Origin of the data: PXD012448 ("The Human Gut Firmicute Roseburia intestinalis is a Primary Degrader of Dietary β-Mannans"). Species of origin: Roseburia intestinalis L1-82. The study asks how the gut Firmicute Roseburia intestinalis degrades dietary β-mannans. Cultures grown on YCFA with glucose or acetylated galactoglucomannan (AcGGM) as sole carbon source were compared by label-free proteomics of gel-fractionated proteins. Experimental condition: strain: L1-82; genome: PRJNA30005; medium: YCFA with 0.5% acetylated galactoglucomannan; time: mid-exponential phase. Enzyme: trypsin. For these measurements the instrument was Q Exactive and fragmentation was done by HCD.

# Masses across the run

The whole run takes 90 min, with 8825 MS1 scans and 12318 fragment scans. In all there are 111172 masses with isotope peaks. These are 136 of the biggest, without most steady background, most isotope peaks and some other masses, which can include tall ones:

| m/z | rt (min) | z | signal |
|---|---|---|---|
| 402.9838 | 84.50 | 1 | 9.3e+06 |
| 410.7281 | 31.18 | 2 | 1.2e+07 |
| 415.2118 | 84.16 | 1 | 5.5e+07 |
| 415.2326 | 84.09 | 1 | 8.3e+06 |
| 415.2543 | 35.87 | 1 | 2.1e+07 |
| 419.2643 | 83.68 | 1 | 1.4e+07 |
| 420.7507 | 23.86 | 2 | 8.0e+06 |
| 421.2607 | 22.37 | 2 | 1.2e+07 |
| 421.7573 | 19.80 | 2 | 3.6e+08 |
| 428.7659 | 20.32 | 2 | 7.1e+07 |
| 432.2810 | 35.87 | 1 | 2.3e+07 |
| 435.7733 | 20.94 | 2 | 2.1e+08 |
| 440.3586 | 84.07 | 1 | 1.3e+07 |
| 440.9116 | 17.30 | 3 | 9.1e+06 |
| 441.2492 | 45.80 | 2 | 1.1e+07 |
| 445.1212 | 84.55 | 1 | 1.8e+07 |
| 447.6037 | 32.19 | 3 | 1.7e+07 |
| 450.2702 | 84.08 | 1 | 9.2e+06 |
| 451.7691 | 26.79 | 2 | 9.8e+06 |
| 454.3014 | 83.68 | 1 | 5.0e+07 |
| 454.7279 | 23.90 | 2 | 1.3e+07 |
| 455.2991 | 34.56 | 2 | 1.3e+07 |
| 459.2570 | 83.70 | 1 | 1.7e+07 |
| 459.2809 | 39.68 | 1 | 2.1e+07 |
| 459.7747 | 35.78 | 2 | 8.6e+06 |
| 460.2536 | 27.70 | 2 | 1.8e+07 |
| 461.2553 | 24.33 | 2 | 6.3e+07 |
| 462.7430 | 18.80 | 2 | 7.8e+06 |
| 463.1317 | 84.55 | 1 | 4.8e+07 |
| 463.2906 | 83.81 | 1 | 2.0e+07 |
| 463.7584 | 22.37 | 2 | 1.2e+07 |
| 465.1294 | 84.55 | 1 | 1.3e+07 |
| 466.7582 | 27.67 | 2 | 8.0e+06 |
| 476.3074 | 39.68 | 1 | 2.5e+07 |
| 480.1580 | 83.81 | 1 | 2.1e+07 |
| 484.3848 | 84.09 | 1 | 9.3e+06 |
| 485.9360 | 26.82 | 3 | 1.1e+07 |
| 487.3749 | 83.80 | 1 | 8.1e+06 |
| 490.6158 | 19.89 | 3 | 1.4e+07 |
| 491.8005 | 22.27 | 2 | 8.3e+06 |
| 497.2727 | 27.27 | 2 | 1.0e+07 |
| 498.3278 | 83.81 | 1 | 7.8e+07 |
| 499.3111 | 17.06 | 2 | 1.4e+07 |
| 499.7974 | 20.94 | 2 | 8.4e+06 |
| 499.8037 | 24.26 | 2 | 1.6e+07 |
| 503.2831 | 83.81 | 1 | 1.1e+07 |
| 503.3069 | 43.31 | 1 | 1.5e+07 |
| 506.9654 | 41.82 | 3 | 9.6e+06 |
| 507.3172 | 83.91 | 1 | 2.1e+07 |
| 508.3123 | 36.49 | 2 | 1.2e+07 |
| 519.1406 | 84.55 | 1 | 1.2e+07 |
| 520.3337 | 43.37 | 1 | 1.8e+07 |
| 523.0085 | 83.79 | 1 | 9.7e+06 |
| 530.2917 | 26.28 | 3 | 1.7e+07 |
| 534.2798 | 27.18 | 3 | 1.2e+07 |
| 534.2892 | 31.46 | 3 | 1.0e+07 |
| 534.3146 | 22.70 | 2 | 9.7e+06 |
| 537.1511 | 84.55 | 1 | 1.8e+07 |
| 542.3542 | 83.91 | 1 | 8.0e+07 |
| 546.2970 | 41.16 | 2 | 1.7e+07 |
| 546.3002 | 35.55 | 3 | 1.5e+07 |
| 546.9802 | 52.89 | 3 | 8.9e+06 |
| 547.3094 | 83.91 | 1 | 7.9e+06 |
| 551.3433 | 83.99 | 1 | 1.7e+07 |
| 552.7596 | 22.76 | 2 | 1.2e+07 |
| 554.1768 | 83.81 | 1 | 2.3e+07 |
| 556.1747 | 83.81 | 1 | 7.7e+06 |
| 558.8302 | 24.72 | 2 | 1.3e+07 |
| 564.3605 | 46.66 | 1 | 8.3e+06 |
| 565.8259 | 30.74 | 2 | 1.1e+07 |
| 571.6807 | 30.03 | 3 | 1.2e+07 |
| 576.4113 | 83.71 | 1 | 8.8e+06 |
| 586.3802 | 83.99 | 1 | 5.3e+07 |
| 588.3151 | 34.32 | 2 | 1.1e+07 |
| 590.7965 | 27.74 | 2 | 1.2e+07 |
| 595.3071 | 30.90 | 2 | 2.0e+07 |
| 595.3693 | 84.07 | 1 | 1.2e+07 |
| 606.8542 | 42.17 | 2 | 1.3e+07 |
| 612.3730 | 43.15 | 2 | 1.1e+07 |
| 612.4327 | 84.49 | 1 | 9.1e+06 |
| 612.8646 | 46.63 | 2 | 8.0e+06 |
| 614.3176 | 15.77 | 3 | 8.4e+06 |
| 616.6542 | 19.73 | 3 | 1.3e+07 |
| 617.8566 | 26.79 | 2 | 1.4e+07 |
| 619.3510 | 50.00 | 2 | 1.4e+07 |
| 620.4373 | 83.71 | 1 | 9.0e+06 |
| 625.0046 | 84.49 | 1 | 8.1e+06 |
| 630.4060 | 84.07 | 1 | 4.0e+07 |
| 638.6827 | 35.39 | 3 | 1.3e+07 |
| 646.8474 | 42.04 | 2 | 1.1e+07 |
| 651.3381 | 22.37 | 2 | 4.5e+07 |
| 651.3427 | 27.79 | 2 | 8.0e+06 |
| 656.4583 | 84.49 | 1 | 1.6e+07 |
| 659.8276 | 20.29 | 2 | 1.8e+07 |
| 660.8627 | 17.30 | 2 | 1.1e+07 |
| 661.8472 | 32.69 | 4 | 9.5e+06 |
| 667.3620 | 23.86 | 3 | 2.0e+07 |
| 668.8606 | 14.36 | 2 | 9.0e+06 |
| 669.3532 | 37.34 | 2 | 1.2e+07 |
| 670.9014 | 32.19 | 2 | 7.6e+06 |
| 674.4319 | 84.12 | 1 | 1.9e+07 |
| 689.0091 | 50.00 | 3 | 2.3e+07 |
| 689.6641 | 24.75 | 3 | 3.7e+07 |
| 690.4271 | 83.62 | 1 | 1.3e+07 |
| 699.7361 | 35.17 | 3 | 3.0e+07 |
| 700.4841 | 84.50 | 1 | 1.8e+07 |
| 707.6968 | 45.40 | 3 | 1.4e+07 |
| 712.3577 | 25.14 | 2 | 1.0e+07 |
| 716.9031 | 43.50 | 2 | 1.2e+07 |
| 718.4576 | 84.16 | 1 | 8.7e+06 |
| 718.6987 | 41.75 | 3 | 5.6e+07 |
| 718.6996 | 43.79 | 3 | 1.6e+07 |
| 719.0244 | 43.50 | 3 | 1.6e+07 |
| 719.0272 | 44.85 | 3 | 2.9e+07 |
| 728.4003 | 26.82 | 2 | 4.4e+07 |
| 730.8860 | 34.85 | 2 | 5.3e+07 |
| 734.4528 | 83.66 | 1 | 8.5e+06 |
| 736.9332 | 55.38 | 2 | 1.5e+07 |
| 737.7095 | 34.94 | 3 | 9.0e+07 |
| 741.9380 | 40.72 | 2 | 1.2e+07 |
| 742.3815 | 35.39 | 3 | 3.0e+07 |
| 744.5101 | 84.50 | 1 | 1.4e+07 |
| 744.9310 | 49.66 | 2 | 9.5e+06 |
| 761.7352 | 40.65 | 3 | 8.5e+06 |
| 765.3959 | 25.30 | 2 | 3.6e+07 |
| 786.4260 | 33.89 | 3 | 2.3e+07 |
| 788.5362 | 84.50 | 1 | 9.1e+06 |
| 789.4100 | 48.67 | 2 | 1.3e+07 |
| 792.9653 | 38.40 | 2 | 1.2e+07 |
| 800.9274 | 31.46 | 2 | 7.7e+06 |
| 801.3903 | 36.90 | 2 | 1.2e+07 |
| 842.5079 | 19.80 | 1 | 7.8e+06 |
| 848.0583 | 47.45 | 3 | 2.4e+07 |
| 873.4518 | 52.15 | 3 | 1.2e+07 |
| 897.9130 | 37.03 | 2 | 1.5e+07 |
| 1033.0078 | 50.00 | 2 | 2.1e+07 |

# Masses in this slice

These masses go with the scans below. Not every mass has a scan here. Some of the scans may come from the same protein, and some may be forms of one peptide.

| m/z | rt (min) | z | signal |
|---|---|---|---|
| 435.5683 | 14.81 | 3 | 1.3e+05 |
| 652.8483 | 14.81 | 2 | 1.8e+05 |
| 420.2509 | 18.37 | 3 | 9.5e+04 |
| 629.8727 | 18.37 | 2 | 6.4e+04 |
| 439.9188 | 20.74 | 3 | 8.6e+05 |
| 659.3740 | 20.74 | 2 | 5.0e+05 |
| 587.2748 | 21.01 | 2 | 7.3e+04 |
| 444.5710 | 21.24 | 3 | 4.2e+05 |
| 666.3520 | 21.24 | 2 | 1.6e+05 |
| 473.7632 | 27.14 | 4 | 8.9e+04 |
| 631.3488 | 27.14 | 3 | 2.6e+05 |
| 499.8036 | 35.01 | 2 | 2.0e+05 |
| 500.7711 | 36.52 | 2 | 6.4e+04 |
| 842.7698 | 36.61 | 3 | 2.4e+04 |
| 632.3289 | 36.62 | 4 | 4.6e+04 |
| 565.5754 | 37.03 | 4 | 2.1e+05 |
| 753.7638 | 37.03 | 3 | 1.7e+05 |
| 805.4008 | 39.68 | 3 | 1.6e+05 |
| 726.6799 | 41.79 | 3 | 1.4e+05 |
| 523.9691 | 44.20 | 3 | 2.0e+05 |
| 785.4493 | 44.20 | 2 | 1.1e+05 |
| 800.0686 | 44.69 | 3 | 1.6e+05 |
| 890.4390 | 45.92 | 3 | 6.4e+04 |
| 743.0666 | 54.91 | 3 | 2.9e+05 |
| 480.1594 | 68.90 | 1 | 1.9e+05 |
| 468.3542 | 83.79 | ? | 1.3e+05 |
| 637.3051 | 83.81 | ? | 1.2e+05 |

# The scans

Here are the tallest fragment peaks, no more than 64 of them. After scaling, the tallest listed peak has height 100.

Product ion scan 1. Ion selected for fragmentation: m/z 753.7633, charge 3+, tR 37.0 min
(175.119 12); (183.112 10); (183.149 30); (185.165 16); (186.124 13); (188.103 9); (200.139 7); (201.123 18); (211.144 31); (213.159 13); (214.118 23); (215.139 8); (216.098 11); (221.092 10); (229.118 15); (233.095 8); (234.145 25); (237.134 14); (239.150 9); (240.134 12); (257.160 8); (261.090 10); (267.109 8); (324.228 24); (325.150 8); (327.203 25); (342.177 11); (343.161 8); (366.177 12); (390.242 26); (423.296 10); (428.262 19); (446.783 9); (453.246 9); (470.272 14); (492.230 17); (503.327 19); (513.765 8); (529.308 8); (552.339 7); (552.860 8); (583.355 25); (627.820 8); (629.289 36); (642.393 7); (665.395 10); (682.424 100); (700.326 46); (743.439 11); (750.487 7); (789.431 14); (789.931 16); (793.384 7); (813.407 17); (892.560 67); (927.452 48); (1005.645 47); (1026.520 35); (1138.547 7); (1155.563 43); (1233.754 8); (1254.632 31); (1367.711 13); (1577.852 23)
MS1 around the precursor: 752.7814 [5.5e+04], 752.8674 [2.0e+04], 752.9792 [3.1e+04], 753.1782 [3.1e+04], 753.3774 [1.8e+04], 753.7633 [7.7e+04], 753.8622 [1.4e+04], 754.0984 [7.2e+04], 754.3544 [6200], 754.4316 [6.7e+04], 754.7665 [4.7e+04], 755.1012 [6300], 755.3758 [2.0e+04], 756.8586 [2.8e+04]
Best hit: KQNVIVPILVEVNIAHEESK
Assignment confidence: 0.99
Protein: Pyridoxal phosphate homeostasis protein (RIL182_01928, C7GEA9)
Fragment assignments:
m/z 183.149: internal PI-CO
m/z 185.165: internal VI-CO
m/z 186.124: internal NV-CO
m/z 201.123: internal VE-CO
m/z 211.144: internal PI
m/z 213.159: internal VI
m/z 214.118: internal NV
m/z 229.118: internal VE
m/z 234.145: y2
m/z 239.150: b2-H2O
m/z 240.134: b2-NH3
m/z 257.160: b2
m/z 267.109: internal HE
m/z 324.228: internal PIL
m/z 325.150: internal EVN-H2O
m/z 327.203: internal NVI
m/z 342.177: internal QNV
m/z 343.161: internal EVN
m/z 390.242: b7++
m/z 423.296: internal IVPI
m/z 446.783: b8++
m/z 453.246: b4-NH3
m/z 470.272: b4
m/z 492.230: y4
m/z 503.327: b9++
m/z 513.765: y9++
m/z 552.339: internal PILVE
m/z 552.860: b10++
m/z 583.355: b5
m/z 627.820: y11++
m/z 629.289: y5
m/z 665.395: b6-NH3
m/z 682.424: b6
m/z 700.326: y6
m/z 789.431: y14++
m/z 789.931: y14++ 13C
m/z 813.407: y7
m/z 892.560: b8
m/z 927.452: y8
m/z 1005.645: b9
m/z 1026.520: y9
m/z 1138.547: y10-NH3
m/z 1155.563: y10
m/z 1233.754: b11
m/z 1254.632: y11
m/z 1367.711: y12
m/z 1577.852: y14

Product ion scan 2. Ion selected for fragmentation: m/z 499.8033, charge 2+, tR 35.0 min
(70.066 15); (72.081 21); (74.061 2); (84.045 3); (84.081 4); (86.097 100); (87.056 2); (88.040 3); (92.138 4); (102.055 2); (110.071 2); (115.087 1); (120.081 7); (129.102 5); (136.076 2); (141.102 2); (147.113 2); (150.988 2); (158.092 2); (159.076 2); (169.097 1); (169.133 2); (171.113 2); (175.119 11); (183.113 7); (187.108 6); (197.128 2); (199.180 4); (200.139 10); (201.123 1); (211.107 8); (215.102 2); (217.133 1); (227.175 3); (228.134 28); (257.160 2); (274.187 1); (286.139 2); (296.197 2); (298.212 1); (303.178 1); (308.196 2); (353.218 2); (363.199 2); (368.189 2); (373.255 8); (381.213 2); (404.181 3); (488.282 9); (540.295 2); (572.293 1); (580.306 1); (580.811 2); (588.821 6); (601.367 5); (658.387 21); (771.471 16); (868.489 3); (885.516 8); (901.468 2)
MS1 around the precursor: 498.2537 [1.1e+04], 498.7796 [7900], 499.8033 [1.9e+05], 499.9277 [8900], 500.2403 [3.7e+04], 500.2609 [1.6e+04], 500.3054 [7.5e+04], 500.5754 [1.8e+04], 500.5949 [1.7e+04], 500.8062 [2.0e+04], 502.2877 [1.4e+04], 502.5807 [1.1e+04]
Best hit: INLGLDVVR
Assignment confidence: 0.99
Protein: 4-diphosphocytidyl-2-C-methyl-D-erythritol kinase (ispE, C7G764)
Fragment assignments:
m/z 72.081: immonium V
m/z 86.097: immonium L/I
m/z 87.056: immonium N
m/z 88.040: immonium D
m/z 158.092: y1-NH3
m/z 171.113: internal LG
m/z 175.119: y1
m/z 187.108: internal DV-CO
m/z 200.139: a2
m/z 211.107: b2-NH3
m/z 215.102: internal DV
m/z 228.134: b2
m/z 257.160: y2-NH3
m/z 274.187: y2
m/z 286.139: internal GLD
m/z 373.255: y3
m/z 381.213: b4-NH3
m/z 488.282: y4
m/z 601.367: y5
m/z 658.387: y6
m/z 771.471: y7
m/z 868.489: y8-NH3
m/z 885.516: y8

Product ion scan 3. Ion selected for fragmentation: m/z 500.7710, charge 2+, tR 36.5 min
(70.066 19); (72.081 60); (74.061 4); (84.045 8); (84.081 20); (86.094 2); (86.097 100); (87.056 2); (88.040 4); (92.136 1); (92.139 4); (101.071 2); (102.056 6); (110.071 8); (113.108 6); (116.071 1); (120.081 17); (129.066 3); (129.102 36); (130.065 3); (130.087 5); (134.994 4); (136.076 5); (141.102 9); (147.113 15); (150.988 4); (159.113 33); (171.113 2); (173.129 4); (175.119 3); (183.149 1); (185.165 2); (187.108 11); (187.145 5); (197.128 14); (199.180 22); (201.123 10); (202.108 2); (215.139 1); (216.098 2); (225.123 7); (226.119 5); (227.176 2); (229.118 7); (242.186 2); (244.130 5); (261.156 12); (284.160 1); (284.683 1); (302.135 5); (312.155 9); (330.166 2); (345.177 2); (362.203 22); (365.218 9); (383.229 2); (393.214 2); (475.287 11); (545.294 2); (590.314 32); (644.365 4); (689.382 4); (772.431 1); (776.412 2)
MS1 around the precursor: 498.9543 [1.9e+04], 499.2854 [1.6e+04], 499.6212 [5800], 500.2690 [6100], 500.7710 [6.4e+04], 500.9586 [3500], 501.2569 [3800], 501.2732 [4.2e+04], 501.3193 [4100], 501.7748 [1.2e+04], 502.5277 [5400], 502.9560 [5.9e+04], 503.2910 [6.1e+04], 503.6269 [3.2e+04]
Best hit: [Gln->pyro-Glu]-QLSVDITNK
Assignment confidence: 0.99
Protein: Pyridoxal phosphate homeostasis protein (RIL182_01928, C7GEA9)
Fragment assignments:
m/z 72.081: immonium V
m/z 74.061: immonium T
m/z 84.045: a1
m/z 84.081: immonium K-NH3
m/z 86.097: immonium L/I
m/z 87.056: immonium N
m/z 88.040: immonium D
m/z 101.071: immonium Q
m/z 129.102: y1-H2O
m/z 130.087: y1-NH3
m/z 147.113: y1
m/z 159.113: internal SV-CO
m/z 173.129: internal LS-CO
m/z 187.108: internal SV
m/z 187.145: internal IT-CO
m/z 197.128: a2
m/z 201.123: internal LS
m/z 215.139: internal IT
m/z 216.098: internal TN
m/z 225.123: b2
m/z 229.118: internal DI
m/z 244.130: y2-NH3
m/z 261.156: y2
m/z 284.160: a3
m/z 302.135: internal SVD
m/z 312.155: b3
m/z 330.166: internal DIT
m/z 345.177: y3-NH3
m/z 362.203: y3
m/z 393.214: b4-H2O
m/z 475.287: y4
m/z 590.314: y5
m/z 689.382: y6
m/z 776.412: y7

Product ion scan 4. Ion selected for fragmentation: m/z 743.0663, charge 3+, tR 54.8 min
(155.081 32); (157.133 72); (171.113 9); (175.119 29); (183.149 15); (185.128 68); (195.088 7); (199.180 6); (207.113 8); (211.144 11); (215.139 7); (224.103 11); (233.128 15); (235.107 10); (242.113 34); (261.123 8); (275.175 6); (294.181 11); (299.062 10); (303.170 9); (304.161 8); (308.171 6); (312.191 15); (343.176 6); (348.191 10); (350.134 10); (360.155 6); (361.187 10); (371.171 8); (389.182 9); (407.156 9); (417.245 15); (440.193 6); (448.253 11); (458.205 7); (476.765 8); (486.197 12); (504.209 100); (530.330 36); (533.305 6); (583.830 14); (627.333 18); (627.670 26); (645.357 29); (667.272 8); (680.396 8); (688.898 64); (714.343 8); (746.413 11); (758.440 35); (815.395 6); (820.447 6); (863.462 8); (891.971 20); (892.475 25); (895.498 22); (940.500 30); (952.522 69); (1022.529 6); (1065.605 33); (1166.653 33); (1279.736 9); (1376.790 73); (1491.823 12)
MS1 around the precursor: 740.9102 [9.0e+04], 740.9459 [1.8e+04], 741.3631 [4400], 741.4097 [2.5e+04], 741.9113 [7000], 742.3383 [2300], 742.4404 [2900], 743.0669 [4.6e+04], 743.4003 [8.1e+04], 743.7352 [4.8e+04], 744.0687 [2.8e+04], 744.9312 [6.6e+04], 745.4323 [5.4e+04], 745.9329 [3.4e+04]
Best hit: AIYPGSFDPLTLGHLDIIER
Assignment confidence: 0.99
Protein: Phosphopantetheine adenylyltransferase (coaD, C7G7Q6)
Fragment assignments:
m/z 155.081: internal PG
m/z 157.133: a2
m/z 171.113: internal LG
m/z 175.119: y1
m/z 183.149: internal PL-CO
m/z 185.128: b2
m/z 195.088: internal GH
m/z 207.113: internal SF-CO
m/z 211.144: internal PL
m/z 215.139: internal LT
m/z 224.103: internal PGS-H2O
m/z 233.128: internal YP-CO
m/z 235.107: internal SF
m/z 242.113: internal PGS
m/z 261.123: internal YP
m/z 294.181: internal PLT-H2O
m/z 304.161: y2
m/z 308.171: internal LGH
m/z 312.191: internal PLT
m/z 348.191: b3
m/z 350.134: internal SFD
m/z 360.155: internal FDP
m/z 389.182: internal PGSF
m/z 407.156: internal GSFD
m/z 417.245: y3
m/z 448.253: y7++
m/z 476.765: y8++
m/z 504.209: internal PGSFD
m/z 530.330: y4
m/z 533.305: y9++
m/z 583.830: y10++
m/z 627.333: y17+++
m/z 627.670: y17+++ 13C
m/z 645.357: y5
m/z 688.898: y12++
m/z 746.413: y13++
m/z 758.440: y6
m/z 863.462: y15++
m/z 891.971: y16++
m/z 892.475: y16++ 13C
m/z 895.498: y7
m/z 940.500: y17++
m/z 952.522: y8
m/z 1065.605: y9
m/z 1166.653: y10
m/z 1279.736: y11
m/z 1376.790: y12
m/z 1491.823: y13

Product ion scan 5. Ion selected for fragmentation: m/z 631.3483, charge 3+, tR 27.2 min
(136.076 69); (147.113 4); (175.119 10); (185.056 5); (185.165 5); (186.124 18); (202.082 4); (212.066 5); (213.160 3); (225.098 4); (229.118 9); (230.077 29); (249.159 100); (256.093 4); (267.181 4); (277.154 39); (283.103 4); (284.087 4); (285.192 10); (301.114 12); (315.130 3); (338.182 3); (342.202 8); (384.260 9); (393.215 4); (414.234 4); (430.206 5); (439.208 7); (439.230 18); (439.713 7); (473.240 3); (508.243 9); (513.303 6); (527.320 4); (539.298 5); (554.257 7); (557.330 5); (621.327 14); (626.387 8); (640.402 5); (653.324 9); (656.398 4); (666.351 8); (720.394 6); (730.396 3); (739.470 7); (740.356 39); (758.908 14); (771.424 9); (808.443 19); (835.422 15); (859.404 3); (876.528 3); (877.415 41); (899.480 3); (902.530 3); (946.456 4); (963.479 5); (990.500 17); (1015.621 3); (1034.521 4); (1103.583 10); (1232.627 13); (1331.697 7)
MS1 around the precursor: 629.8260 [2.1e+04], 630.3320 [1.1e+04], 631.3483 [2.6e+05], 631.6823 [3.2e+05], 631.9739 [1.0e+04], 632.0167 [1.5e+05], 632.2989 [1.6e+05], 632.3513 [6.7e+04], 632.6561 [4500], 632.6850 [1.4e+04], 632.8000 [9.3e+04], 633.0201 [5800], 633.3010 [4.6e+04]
Best hit: YIVGKVELIHSVDTYR
Assignment confidence: 0.99
Protein: Pyridoxal phosphate homeostasis protein (RIL182_01928, C7GEA9)
Fragment assignments:
m/z 136.076: immonium Y
m/z 175.119: y1
m/z 185.165: internal IV-CO
m/z 186.124: internal GK
m/z 213.160: internal IV
m/z 225.098: internal HS
m/z 229.118: internal VE
m/z 249.159: a2
m/z 277.154: b2
m/z 285.192: internal VGK
m/z 338.182: y2
m/z 342.202: internal VEL
m/z 384.260: internal VGKV
m/z 414.234: internal GKVE
m/z 430.206: y7-H2O++
m/z 439.208: y7++
m/z 439.230: y3
m/z 439.713: y7++ 13C
m/z 539.298: y14+++
m/z 554.257: y4
m/z 653.324: y5
m/z 666.351: y11++
m/z 730.396: y12++
m/z 740.356: y6
m/z 758.908: y13++
m/z 808.443: y14++
m/z 859.404: y7-H2O
m/z 877.415: y7
m/z 902.530: b8
m/z 990.500: y8
m/z 1015.621: b9
m/z 1103.583: y9
m/z 1232.627: y10
m/z 1331.697: y11
Apparently also in the isolation window: DNAQDVLDM[Oxidation]VK/2 at m/z 632.30, with y1 147.113, b2 230.077, b3 301.114, y3 393.215, y4 508.243, y5 621.327, y6 720.394, y7 835.422, y8 963.479, y9 1034.521

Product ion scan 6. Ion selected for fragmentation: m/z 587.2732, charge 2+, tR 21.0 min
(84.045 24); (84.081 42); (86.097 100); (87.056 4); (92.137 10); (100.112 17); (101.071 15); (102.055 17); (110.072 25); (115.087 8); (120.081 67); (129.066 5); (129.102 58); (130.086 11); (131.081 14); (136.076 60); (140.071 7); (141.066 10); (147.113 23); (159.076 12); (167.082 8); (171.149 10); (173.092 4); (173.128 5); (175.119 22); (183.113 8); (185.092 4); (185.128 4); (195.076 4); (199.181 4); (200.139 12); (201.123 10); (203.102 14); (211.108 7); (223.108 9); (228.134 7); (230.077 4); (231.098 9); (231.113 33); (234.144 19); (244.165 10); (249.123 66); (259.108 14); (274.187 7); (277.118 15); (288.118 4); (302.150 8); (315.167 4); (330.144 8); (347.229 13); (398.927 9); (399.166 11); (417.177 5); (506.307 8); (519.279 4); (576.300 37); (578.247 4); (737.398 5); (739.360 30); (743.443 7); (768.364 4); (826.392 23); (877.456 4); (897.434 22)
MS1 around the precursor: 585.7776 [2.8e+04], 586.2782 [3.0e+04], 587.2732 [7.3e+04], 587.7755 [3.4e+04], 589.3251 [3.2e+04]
Best hit: EFASYGGDLSK
Assignment confidence: 0.99
Protein: Phosphopantetheine adenylyltransferase (coaD, C7G7Q6)
Fragment assignments:
m/z 84.045: immonium E-H2O
m/z 84.081: immonium K-NH3
m/z 86.097: immonium L/I
m/z 102.055: a1
m/z 120.081: immonium F
m/z 129.102: y1-H2O
m/z 130.086: y1-NH3
m/z 131.081: internal AS-CO
m/z 136.076: immonium Y
m/z 141.066: internal AS-H2O
m/z 147.113: y1
m/z 159.076: internal AS
m/z 173.128: internal LS-CO
m/z 183.113: internal LS-H2O
m/z 201.123: internal LS
m/z 230.077: internal GGD
m/z 234.144: y2
m/z 249.123: a2
m/z 259.108: b2-H2O
m/z 277.118: b2
m/z 330.144: b3-H2O
m/z 347.229: y3
m/z 417.177: b4-H2O
m/z 519.279: y5
m/z 576.300: y6
m/z 739.360: y7
m/z 826.392: y8
m/z 897.434: y9

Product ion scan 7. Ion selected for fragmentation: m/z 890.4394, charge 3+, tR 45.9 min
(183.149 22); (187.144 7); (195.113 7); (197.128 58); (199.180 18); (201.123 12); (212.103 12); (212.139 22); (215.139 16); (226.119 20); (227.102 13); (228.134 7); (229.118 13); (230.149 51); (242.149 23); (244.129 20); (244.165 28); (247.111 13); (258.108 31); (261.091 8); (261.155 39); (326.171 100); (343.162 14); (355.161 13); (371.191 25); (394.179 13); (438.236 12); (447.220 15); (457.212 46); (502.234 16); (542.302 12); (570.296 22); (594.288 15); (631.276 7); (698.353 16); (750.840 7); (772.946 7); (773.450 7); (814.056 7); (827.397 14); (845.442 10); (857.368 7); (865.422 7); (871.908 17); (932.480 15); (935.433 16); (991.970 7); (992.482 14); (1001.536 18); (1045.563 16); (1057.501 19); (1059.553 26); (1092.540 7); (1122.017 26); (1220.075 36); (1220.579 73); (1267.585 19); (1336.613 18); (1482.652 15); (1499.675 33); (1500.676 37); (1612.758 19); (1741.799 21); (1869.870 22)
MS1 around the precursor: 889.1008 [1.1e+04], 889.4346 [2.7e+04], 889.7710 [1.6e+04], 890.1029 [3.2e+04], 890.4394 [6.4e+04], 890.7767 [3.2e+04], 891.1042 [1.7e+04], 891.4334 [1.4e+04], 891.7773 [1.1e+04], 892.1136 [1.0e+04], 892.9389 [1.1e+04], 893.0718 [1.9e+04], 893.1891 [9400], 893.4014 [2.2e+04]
Best hit: TKPVEMLQEIYDENIRDFGENK as its M+1 isotope
Assignment confidence: 0.99
Protein: Pyridoxal phosphate homeostasis protein (RIL182_01928, C7GEA9)
Fragment assignments:
m/z 212.139: b2-H2O
m/z 230.149: b2
m/z 244.129: y2-NH3
m/z 261.155: y2
m/z 326.171: internal PVE
m/z 355.161: y6++
m/z 371.191: internal LQE
m/z 447.220: y4
m/z 457.212: internal PVEM
m/z 502.234: internal EMLQ
m/z 570.296: internal PVEML
m/z 594.288: y5
m/z 698.353: internal PVEMLQ
m/z 865.422: y7
m/z 935.433: y15++
m/z 991.970: y16++
m/z 1057.501: y17++
m/z 1092.540: y9
m/z 1122.017: y18++
m/z 1220.075: y20++
m/z 1220.579: y20++ 13C
m/z 1336.613: y11
m/z 1482.652: y12-NH3
m/z 1499.675: y12
m/z 1500.676: y12 13C
m/z 1612.758: y13
m/z 1741.799: y14
m/z 1869.870: y15

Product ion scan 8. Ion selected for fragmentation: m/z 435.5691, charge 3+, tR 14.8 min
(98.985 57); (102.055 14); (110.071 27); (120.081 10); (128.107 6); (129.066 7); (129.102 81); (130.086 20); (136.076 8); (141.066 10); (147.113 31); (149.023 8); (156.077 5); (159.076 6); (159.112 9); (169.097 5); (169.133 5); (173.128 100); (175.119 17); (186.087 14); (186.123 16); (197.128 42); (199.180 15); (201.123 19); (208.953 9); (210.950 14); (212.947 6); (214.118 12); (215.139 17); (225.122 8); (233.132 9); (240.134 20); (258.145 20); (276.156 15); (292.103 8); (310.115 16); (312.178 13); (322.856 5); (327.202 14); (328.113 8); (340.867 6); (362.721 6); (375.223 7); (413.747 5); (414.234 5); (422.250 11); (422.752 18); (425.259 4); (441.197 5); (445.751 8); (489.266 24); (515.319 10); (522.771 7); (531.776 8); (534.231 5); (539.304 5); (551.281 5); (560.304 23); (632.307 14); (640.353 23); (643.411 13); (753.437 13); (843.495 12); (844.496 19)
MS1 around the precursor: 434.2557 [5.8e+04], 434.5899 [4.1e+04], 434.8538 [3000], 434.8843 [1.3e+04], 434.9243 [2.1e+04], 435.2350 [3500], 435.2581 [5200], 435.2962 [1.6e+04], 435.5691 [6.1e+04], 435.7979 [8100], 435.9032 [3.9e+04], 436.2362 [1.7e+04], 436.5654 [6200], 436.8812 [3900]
Best hit: M[Oxidation]LKENLANVEK
Assignment confidence: 0.99
Protein: Pyridoxal phosphate homeostasis protein (RIL182_01928, C7GEA9)
Fragment assignments:
m/z 102.055: immonium E
m/z 129.102: y1-H2O
m/z 130.086: y1-NH3
m/z 147.113: y1
m/z 197.128: b2-CH4SO
m/z 233.132: a2
m/z 258.145: y2-H2O
m/z 276.156: y2
m/z 375.223: y3
m/z 414.234: p-CH4SO+++
m/z 489.266: y4
m/z 560.304: y5
m/z 632.307: b5

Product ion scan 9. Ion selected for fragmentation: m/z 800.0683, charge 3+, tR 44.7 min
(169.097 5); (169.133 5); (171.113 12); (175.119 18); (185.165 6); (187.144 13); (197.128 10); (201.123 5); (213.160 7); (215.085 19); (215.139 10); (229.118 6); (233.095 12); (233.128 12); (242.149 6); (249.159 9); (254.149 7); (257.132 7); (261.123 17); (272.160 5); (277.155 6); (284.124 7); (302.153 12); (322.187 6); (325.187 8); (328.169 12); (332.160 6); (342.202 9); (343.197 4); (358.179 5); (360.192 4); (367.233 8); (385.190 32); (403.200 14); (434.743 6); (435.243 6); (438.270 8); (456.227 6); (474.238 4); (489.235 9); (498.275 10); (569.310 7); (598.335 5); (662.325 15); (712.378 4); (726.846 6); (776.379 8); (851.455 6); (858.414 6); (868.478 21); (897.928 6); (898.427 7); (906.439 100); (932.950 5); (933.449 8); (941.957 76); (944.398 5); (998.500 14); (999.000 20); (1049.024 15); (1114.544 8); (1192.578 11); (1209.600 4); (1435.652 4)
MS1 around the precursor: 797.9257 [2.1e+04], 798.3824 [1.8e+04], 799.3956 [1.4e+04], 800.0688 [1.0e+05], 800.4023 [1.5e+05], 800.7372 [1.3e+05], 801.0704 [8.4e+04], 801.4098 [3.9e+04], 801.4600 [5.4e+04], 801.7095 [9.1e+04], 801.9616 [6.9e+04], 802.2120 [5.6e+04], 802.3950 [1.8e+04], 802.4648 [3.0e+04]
Best hit: GLMTIAPYVENPEDNRLYFR
Assignment confidence: 0.99
Protein: Pyridoxal phosphate homeostasis protein (RIL182_01928, C7GEA9)
Fragment assignments:
m/z 169.097: internal AP
m/z 171.113: b2
m/z 175.119: y1
m/z 187.144: internal TI-CO
m/z 197.128: internal TI-H2O
m/z 201.123: internal VE-CO
m/z 215.085: internal MT-H2O
m/z 215.139: internal TI
m/z 229.118: internal VE
m/z 233.095: internal MT
m/z 233.128: internal PY-CO
m/z 249.159: internal LY-CO
m/z 261.123: internal PY
m/z 277.155: internal LY
m/z 302.153: b3
m/z 322.187: y2
m/z 332.160: internal APY
m/z 360.192: internal PYV
m/z 385.190: b4-H2O
m/z 403.200: b4
m/z 434.743: y6++
m/z 435.243: y6++ 13C
m/z 489.235: internal PYVE
m/z 498.275: b5-H2O
m/z 569.310: b6-H2O
m/z 598.335: y4
m/z 662.325: y10++
m/z 726.846: y11++
m/z 776.379: y12++
m/z 851.455: y6-NH3
m/z 868.478: y6
m/z 897.928: y14-NH3++
m/z 898.427: y14-NH3++ 13C
m/z 906.439: y14++
m/z 932.950: y15-H2O++
m/z 933.449: y15-NH3++
m/z 941.957: y15++
m/z 998.500: y16++
m/z 999.000: y16++ 13C
m/z 1049.024: y17++
m/z 1114.544: y18++
m/z 1192.578: y9-NH3
m/z 1209.600: y9
m/z 1435.652: y11-NH3

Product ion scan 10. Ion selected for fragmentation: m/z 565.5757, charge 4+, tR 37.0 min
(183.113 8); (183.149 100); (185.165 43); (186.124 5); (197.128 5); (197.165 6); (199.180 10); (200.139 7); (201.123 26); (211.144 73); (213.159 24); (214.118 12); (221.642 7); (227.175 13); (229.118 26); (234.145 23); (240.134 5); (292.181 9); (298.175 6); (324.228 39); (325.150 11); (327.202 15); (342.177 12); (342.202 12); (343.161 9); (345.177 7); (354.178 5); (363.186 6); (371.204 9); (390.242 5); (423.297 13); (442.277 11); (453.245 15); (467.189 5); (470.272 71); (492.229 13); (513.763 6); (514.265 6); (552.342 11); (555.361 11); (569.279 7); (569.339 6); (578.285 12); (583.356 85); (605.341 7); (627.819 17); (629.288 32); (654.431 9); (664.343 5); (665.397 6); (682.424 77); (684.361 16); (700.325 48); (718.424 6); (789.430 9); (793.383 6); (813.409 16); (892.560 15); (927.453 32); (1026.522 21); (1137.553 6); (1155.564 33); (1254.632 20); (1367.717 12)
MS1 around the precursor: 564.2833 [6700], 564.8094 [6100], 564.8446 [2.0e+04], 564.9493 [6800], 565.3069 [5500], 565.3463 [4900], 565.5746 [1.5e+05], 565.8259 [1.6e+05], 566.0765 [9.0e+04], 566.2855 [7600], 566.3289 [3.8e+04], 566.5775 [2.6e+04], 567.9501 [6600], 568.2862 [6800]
Same neutral mass as scan 1, at another charge and at about the same time. Recurring here: scan 1's y8, y9, y9++, y10, y11, y11++, y12 and y14++.
Best hit: KQNVIVPILVEVNIAHEESK
Assignment confidence: 0.99
Protein: Pyridoxal phosphate homeostasis protein (RIL182_01928, C7GEA9)
Fragment assignments:
m/z 183.149: internal PI-CO
m/z 185.165: internal VI-CO
m/z 186.124: internal NV-CO
m/z 197.128: internal VP
m/z 199.180: internal IL-CO
m/z 201.123: internal VE-CO
m/z 211.144: internal PI
m/z 213.159: internal VI
m/z 214.118: internal NV
m/z 227.175: internal IL
m/z 229.118: internal VE
m/z 234.145: y2
m/z 240.134: b2-NH3
m/z 292.181: b5++
m/z 324.228: internal PIL
m/z 325.150: internal EVN-H2O
m/z 327.202: internal NVI
m/z 342.177: internal QNV
m/z 342.202: internal LVE
m/z 343.161: internal EVN
m/z 345.177: y3-H2O
m/z 354.178: b3-NH3
m/z 363.186: y3
m/z 371.204: b3
m/z 390.242: b7++
m/z 423.297: internal IVPI
m/z 442.277: a4
m/z 453.245: b4-NH3
m/z 467.189: internal AHEE
m/z 470.272: b4
m/z 492.229: y4
m/z 513.763: y9++
m/z 514.265: y9++ 13C
m/z 552.342: internal PILVE
m/z 555.361: a5
m/z 569.279: y10-H2O++
m/z 578.285: y10++
m/z 583.356: b5
m/z 627.819: y11++
m/z 629.288: y5
m/z 654.431: a6
m/z 665.397: b6-NH3
m/z 682.424: b6
m/z 684.361: y12++
m/z 700.325: y6
m/z 789.430: y14++
m/z 813.409: y7
m/z 892.560: b8
m/z 927.453: y8
m/z 1026.522: y9
m/z 1137.553: y10-H2O
m/z 1155.564: y10
m/z 1254.632: y11
m/z 1367.717: y12

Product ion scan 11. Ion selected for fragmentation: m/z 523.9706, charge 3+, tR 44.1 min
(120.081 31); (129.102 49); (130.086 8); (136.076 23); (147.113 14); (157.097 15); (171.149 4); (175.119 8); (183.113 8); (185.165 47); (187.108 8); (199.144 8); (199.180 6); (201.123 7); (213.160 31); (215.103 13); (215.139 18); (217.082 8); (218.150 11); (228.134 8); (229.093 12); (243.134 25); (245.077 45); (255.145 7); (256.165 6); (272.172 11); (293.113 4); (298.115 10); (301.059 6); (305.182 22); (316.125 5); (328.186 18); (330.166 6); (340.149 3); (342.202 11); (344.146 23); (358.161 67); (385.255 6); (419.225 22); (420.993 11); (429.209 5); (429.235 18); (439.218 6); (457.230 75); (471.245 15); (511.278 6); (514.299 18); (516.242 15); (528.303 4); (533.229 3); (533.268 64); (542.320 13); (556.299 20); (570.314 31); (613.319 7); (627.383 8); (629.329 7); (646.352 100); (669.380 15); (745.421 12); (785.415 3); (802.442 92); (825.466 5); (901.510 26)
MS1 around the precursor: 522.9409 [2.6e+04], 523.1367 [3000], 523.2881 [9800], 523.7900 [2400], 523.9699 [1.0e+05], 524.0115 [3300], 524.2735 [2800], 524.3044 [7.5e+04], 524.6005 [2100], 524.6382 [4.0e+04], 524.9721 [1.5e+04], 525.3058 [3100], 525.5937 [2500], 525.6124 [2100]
Best hit: IVDELVVGVLNNSAK
Assignment confidence: 0.99
Protein: Phosphopantetheine adenylyltransferase (coaD, C7G7Q6)
Fragment assignments:
m/z 129.102: y1-H2O
m/z 130.086: y1-NH3
m/z 147.113: y1
m/z 157.097: internal VG
m/z 171.149: internal VV-CO
m/z 185.165: a2
m/z 187.108: internal VD-CO
m/z 199.144: internal VV
m/z 201.123: y2-NH3
m/z 213.160: b2
m/z 215.103: internal VD
m/z 215.139: internal EL-CO
m/z 217.082: internal DE-CO
m/z 218.150: y2
m/z 228.134: internal LN
m/z 229.093: internal NN
m/z 243.134: internal EL
m/z 245.077: internal DE
m/z 256.165: internal VVG
m/z 298.115: internal NNS-H2O
m/z 305.182: y3
m/z 316.125: internal NNS
m/z 328.186: b3
m/z 340.149: internal DEL-H2O
m/z 342.202: internal ELV
m/z 344.146: internal VDE
m/z 358.161: internal DEL
m/z 419.225: y4
m/z 429.209: internal LNNS
m/z 429.235: a4
m/z 439.218: b4-H2O
m/z 457.230: b4
m/z 516.242: y5-NH3
m/z 533.268: y5
m/z 542.320: a5
m/z 570.314: b5
m/z 629.329: y6-NH3
m/z 646.352: y6
m/z 669.380: b6
m/z 745.421: y7
m/z 785.415: y8-NH3
m/z 802.442: y8
m/z 825.466: b8
m/z 901.510: y9

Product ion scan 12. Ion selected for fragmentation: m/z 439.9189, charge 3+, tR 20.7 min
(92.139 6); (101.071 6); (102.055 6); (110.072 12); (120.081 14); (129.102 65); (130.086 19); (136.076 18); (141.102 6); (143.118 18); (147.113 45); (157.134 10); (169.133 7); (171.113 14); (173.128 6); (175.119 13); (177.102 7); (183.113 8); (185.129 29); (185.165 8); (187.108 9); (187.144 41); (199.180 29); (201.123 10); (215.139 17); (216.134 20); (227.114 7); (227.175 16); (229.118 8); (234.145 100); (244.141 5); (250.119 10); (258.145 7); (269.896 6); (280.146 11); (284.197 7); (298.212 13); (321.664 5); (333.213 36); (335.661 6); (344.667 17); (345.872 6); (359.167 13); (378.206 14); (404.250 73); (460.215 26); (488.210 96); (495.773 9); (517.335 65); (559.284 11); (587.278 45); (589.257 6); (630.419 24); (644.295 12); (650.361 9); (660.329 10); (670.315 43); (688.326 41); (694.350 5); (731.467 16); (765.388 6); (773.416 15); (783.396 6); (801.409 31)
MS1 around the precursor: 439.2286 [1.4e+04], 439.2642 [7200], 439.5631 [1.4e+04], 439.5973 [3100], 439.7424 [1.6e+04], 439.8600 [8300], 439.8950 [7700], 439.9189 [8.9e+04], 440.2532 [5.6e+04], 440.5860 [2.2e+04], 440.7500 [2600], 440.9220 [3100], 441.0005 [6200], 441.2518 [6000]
Best hit: SRDEVTLIAVSK
Assignment confidence: 0.99
Protein: Pyridoxal phosphate homeostasis protein (RIL182_01928, C7GEA9)
Fragment assignments:
m/z 102.055: immonium E
m/z 129.102: y1-H2O
m/z 130.086: y1-NH3
m/z 143.118: internal AV-CO
m/z 147.113: y1
m/z 157.134: internal IA-CO
m/z 171.113: internal AV
m/z 173.128: internal VT-CO
m/z 183.113: internal VT-H2O
m/z 185.129: internal IA
m/z 187.108: internal VS
m/z 187.144: internal TL-CO
m/z 199.180: internal LI-CO
m/z 201.123: internal VT
m/z 215.139: internal TL
m/z 216.134: y2-H2O
m/z 227.114: b2-NH3
m/z 227.175: internal LI
m/z 229.118: internal EV
m/z 234.145: y2
m/z 244.141: b2
m/z 258.145: internal AVS
m/z 284.197: internal IAV
m/z 298.212: internal LIA
m/z 333.213: y3
m/z 335.661: b6-H2O++
m/z 344.667: b6++
m/z 359.167: b3
m/z 404.250: y4
m/z 460.215: a4
m/z 488.210: b4
m/z 517.335: y5
m/z 559.284: a5
m/z 587.278: b5
m/z 630.419: y6
m/z 660.329: a6
m/z 670.315: b6-H2O
m/z 688.326: b6
m/z 731.467: y7
m/z 773.416: a7
m/z 783.396: b7-H2O
m/z 801.409: b7

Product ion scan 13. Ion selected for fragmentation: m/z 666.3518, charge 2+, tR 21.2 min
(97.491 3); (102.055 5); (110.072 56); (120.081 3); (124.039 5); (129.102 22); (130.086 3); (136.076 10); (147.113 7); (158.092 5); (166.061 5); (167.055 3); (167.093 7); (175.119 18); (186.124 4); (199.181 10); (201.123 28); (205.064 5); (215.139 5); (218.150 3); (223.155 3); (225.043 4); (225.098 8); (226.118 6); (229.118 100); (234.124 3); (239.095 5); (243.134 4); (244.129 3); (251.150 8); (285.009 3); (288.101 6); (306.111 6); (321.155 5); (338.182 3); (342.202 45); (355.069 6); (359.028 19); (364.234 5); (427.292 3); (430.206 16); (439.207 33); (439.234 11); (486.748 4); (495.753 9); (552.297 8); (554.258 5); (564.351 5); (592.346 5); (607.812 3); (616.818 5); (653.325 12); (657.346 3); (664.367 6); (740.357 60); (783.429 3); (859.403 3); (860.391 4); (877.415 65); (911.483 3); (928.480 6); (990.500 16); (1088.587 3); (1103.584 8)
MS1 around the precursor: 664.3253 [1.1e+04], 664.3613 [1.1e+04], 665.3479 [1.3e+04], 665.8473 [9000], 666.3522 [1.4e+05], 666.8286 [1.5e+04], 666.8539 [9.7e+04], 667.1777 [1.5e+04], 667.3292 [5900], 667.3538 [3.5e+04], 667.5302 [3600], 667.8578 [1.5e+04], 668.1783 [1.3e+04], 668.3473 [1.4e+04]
Compared with scan 5, the neutral mass is about 560.33 Da lighter. Shared peaks include scan 5's y3, y4, y5, y6, y7, y7++, y8 and y9. Moved by the same mass: that scan's b8 to 342.202 (b3 here).
Best hit: VELIHSVDTYR
Assignment confidence: 0.99
Protein: Pyridoxal phosphate homeostasis protein (RIL182_01928, C7GEA9)
Fragment assignments:
m/z 102.055: immonium E
m/z 110.072: immonium H
m/z 136.076: immonium Y
m/z 158.092: y1-NH3
m/z 175.119: y1
m/z 201.123: a2
m/z 215.139: internal EL-CO
m/z 223.155: internal IH-CO
m/z 225.098: internal HS
m/z 229.118: b2
m/z 243.134: internal EL
m/z 251.150: internal IH
m/z 321.155: y2-NH3
m/z 338.182: y2
m/z 342.202: b3
m/z 364.234: internal LIH
m/z 430.206: y7-H2O++
m/z 439.207: y7++
m/z 439.234: y3
m/z 486.748: y8-H2O++
m/z 495.753: y8++
m/z 552.297: y9++
m/z 554.258: y4
m/z 564.351: a5
m/z 592.346: b5
m/z 607.812: y10-H2O++
m/z 616.818: y10++
m/z 653.325: y5
m/z 657.346: p-H2O++
m/z 740.357: y6
m/z 859.403: y7-H2O
m/z 860.391: y7-NH3
m/z 877.415: y7
m/z 990.500: y8
m/z 1103.584: y9

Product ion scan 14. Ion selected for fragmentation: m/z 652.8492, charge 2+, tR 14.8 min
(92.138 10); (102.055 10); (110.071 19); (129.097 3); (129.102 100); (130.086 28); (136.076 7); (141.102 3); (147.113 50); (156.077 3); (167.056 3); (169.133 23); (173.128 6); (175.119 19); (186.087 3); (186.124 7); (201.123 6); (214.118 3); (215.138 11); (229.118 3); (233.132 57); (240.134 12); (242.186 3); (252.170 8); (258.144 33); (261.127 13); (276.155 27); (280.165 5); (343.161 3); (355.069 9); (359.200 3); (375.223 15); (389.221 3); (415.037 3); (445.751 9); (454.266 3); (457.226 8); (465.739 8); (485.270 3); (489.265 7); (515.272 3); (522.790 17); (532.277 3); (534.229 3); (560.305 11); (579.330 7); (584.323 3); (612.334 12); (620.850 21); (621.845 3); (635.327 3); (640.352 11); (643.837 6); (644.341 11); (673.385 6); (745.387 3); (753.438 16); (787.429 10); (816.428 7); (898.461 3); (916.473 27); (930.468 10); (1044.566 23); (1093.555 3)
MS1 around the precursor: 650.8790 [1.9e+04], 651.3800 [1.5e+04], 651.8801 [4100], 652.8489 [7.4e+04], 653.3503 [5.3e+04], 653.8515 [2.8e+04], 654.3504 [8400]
The same neutral mass as scan 8, in a different charge state and at about the same time. Recurring here: scan 8's y1, y2, y3, y4 and y5.
Best hit: M[Oxidation]LKENLANVEK
Assignment confidence: 0.99
Protein: Pyridoxal phosphate homeostasis protein (RIL182_01928, C7GEA9)
Fragment assignments:
m/z 102.055: immonium E
m/z 129.102: y1-H2O
m/z 130.086: y1-NH3
m/z 147.113: y1
m/z 186.087: internal AN
m/z 186.124: internal NV-CO
m/z 201.123: internal VE-CO
m/z 214.118: internal NV
m/z 229.118: internal VE
m/z 233.132: a2
m/z 242.186: internal LK
m/z 258.144: y2-H2O
m/z 261.127: b2
m/z 276.155: y2
m/z 343.161: internal NVE
m/z 375.223: y3
m/z 389.221: b3
m/z 454.266: b4-CH4SO
m/z 457.226: b8-NH3++
m/z 465.739: b8++
m/z 485.270: internal LKEN
m/z 489.265: y4
m/z 515.272: b9++
m/z 522.790: y9++
m/z 560.305: y5
m/z 579.330: y10++
m/z 620.850: p-CH4SO++
m/z 643.837: p-H2O++
m/z 673.385: y6
m/z 745.387: b6
m/z 787.429: y7
m/z 816.428: b7
m/z 898.461: y8-H2O
m/z 916.473: y8
m/z 930.468: b8
m/z 1044.566: y9

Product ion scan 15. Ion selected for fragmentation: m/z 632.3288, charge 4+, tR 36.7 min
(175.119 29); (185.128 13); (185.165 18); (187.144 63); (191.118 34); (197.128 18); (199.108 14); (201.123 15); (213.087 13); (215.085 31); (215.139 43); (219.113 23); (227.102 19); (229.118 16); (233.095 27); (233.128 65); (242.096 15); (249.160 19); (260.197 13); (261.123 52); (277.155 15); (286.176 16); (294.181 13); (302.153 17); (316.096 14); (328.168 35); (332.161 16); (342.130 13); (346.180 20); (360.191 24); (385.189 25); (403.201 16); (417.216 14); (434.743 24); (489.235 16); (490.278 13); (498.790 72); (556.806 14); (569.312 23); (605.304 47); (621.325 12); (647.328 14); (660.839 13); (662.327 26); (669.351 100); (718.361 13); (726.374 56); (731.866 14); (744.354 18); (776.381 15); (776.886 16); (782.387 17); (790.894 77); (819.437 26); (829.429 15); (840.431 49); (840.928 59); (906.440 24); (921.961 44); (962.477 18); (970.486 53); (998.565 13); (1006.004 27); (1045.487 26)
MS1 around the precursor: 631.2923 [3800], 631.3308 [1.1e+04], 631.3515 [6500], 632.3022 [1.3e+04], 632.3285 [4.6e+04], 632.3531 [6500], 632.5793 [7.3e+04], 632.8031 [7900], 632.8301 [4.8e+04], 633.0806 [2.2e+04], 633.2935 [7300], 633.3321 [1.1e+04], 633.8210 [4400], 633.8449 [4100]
Against scan 9, this peptide measures about 128.10 Da heavier. The peaks in common include scan 9's b3 and b4. Moved by the same mass, divided by the ion's charge: that scan's y6++ to 498.790 (y7++ here), y10++ to 726.374 (y11++ here), y11++ to 790.894 (y12++ here), y12++ to 840.431 (y13++ here), y14++ to 970.486 (y15++ here).
Best hit: GLMTIAPYVENPEDNRLYFRK
Assignment confidence: 0.99
Protein: Pyridoxal phosphate homeostasis protein (RIL182_01928, C7GEA9)
Fragment assignments:
m/z 286.176: internal TIA
m/z 302.153: b3
m/z 328.168: internal LMT-H2O
m/z 332.161: internal APY
m/z 342.130: internal PED
m/z 346.180: internal LMT
m/z 360.191: internal PYV
m/z 385.189: b4-H2O
m/z 403.201: b4
m/z 417.216: internal MTIA
m/z 489.235: internal PYVE
m/z 490.278: y7-NH3++
m/z 498.790: y7++
m/z 569.312: b6-H2O
m/z 647.328: y15+++
m/z 660.839: y10-NH3++
m/z 669.351: y10++
m/z 726.374: y11++
m/z 782.387: y12-NH3++
m/z 790.894: y12++
m/z 829.429: b8-H2O
m/z 840.431: y13++
m/z 840.928: y13++ 13C
m/z 921.961: y14++
m/z 970.486: y15++
m/z 1006.004: y16++

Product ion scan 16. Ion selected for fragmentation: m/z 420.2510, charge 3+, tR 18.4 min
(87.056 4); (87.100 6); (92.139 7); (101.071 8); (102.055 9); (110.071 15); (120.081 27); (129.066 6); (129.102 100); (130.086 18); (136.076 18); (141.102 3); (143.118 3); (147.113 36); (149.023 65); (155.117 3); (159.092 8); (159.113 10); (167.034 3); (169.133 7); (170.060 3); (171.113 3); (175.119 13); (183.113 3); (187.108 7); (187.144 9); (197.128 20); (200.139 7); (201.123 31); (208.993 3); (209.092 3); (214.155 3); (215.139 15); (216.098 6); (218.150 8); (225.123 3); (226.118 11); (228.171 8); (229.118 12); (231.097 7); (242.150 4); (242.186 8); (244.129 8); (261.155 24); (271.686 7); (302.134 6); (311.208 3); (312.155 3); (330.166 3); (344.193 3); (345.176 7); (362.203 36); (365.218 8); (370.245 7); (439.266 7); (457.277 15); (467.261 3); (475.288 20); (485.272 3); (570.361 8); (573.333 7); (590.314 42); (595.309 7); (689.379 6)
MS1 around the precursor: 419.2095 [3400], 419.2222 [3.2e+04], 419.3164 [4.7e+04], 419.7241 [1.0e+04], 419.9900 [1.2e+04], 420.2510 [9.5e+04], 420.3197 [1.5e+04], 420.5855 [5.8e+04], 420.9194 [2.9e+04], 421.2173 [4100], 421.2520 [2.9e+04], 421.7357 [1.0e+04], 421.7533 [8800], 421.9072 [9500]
Relative to scan 3, the neutral mass is about 258.20 Da heavier. The peaks in common include scan 3's y1, y2, y3, y4, y5 and y6. Moved by the same mass: that scan's b3 to 570.361 (b5 here).
Best hit: IKQLSVDITNK
Assignment confidence: 0.95
Protein: Pyridoxal phosphate homeostasis protein (RIL182_01928, C7GEA9)
Fragment assignments:
m/z 87.056: immonium N
m/z 101.071: immonium Q
m/z 129.102: y1-H2O
m/z 130.086: y1-NH3
m/z 147.113: y1
m/z 242.186: b2
m/z 244.129: y2-NH3
m/z 261.155: y2
m/z 302.134: internal SVD
m/z 312.155: internal DIT-H2O
m/z 330.166: internal DIT
m/z 344.193: y3-H2O
m/z 345.176: y3-NH3
m/z 362.203: y3
m/z 370.245: b3
m/z 457.277: y4-H2O
m/z 475.288: y4
m/z 570.361: b5
m/z 573.333: y10++
m/z 590.314: y5
m/z 689.379: y6

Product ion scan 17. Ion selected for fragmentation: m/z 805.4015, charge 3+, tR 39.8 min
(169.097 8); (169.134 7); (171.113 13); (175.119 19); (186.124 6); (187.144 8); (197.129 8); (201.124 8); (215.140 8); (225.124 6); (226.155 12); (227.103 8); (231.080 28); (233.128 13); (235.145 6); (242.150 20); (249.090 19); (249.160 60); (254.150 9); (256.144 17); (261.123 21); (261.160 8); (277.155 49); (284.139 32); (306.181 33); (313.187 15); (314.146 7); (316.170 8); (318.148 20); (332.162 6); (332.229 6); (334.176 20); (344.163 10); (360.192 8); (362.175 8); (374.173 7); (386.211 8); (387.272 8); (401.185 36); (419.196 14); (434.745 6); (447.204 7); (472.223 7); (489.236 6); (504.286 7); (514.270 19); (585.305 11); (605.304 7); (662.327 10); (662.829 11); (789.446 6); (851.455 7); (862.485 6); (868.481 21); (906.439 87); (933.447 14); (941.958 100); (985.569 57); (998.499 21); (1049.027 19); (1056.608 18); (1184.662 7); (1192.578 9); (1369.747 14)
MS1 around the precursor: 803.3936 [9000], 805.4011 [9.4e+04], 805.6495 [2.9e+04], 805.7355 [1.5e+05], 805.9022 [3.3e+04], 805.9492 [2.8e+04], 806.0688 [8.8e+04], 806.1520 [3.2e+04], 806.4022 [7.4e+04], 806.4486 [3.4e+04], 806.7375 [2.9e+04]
Against scan 9, this peptide measures about 16.00 Da heavier. Recurring here: that scan's y1, y6, y6++, y10++, y14++, y15++, y16++ and y17++. Shifted by that mass: that scan's b3 to 318.148, b4 to 419.196.
Best hit: GLM[Oxidation]TIAPYVENPEDNRLYFR
Assignment confidence: 0.90
Protein: Pyridoxal phosphate homeostasis protein (RIL182_01928, C7GEA9)
Fragment assignments:
m/z 171.113: b2
m/z 175.119: y1
m/z 254.150: b3-CH4SO
m/z 318.148: b3
m/z 332.162: internal APY
m/z 344.163: internal LM[Oxidation]T-H2O
m/z 360.192: internal PYV
m/z 362.175: internal LM[Oxidation]T
m/z 401.185: b4-H2O
m/z 419.196: b4
m/z 434.745: y6++
m/z 489.236: internal PYVE
m/z 514.270: b5-H2O
m/z 585.305: b6-H2O
m/z 605.304: y9++
m/z 662.327: y10++
m/z 662.829: y10++ 13C
m/z 851.455: y6-NH3
m/z 868.481: y6
m/z 906.439: y14++
m/z 933.447: y15-NH3++
m/z 941.958: y15++
m/z 998.499: y16++
m/z 1049.027: y17++
m/z 1192.578: y9-NH3

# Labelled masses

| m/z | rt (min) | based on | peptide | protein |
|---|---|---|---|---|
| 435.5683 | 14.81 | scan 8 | M[Oxidation]LKENLANVEK | Pyridoxal phosphate homeostasis protein (C7GEA9) |
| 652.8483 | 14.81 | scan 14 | M[Oxidation]LKENLANVEK | Pyridoxal phosphate homeostasis protein (C7GEA9) |
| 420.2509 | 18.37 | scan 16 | IKQLSVDITNK | Pyridoxal phosphate homeostasis protein (C7GEA9) |
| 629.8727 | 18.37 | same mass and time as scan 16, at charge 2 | IKQLSVDITNK | Pyridoxal phosphate homeostasis protein (C7GEA9) |
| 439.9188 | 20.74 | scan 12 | SRDEVTLIAVSK | Pyridoxal phosphate homeostasis protein (C7GEA9) |
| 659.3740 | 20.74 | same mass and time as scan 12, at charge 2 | SRDEVTLIAVSK | Pyridoxal phosphate homeostasis protein (C7GEA9) |
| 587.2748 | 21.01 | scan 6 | EFASYGGDLSK | coaD |
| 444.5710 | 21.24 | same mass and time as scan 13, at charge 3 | VELIHSVDTYR | Pyridoxal phosphate homeostasis protein (C7GEA9) |
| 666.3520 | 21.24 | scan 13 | VELIHSVDTYR | Pyridoxal phosphate homeostasis protein (C7GEA9) |
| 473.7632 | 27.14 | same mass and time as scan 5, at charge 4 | YIVGKVELIHSVDTYR | Pyridoxal phosphate homeostasis protein (C7GEA9) |
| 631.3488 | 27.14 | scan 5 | YIVGKVELIHSVDTYR | Pyridoxal phosphate homeostasis protein (C7GEA9) |
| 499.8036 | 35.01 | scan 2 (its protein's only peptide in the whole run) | INLGLDVVR | ispE (rests on one peptide) |
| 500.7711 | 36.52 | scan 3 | [Gln->pyro-Glu]-QLSVDITNK | Pyridoxal phosphate homeostasis protein (C7GEA9) |
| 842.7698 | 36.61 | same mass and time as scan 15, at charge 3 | GLMTIAPYVENPEDNRLYFRK | Pyridoxal phosphate homeostasis protein (C7GEA9) |
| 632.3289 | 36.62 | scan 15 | GLMTIAPYVENPEDNRLYFRK | Pyridoxal phosphate homeostasis protein (C7GEA9) |
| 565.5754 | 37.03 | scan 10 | KQNVIVPILVEVNIAHEESK | Pyridoxal phosphate homeostasis protein (C7GEA9) |
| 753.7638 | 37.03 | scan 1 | KQNVIVPILVEVNIAHEESK | Pyridoxal phosphate homeostasis protein (C7GEA9) |
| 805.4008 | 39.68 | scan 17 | GLM[Oxidation]TIAPYVENPEDNRLYFR | Pyridoxal phosphate homeostasis protein (C7GEA9) |
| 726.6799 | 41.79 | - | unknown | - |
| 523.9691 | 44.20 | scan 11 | IVDELVVGVLNNSAK | coaD |
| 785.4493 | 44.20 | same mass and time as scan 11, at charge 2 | IVDELVVGVLNNSAK | coaD |
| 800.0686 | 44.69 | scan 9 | GLMTIAPYVENPEDNRLYFR | Pyridoxal phosphate homeostasis protein (C7GEA9) |
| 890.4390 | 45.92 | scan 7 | TKPVEMLQEIYDENIRDFGENK as its M+1 isotope | Pyridoxal phosphate homeostasis protein (C7GEA9) |
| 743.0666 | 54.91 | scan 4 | AIYPGSFDPLTLGHLDIIER | coaD |
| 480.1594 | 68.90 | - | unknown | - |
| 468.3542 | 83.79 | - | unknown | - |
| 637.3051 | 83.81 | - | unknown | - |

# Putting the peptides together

- Scans 1, 3, 5, 7, 8, 9, 10, 12, 13, 14, 15, 16 and 17: 10 peptides of Pyridoxal phosphate homeostasis protein (RIL182_01928, C7GEA9). These scans cover residues 1-11, 23-56, 86-101, 112-131 and 156-187 of its 231 residues.
- Scans 4, 6 and 11: 3 peptides of Phosphopantetheine adenylyltransferase (coaD, C7G7Q6). These scans cover residues 4-23, 27-41 and 133-143 of its 161 residues.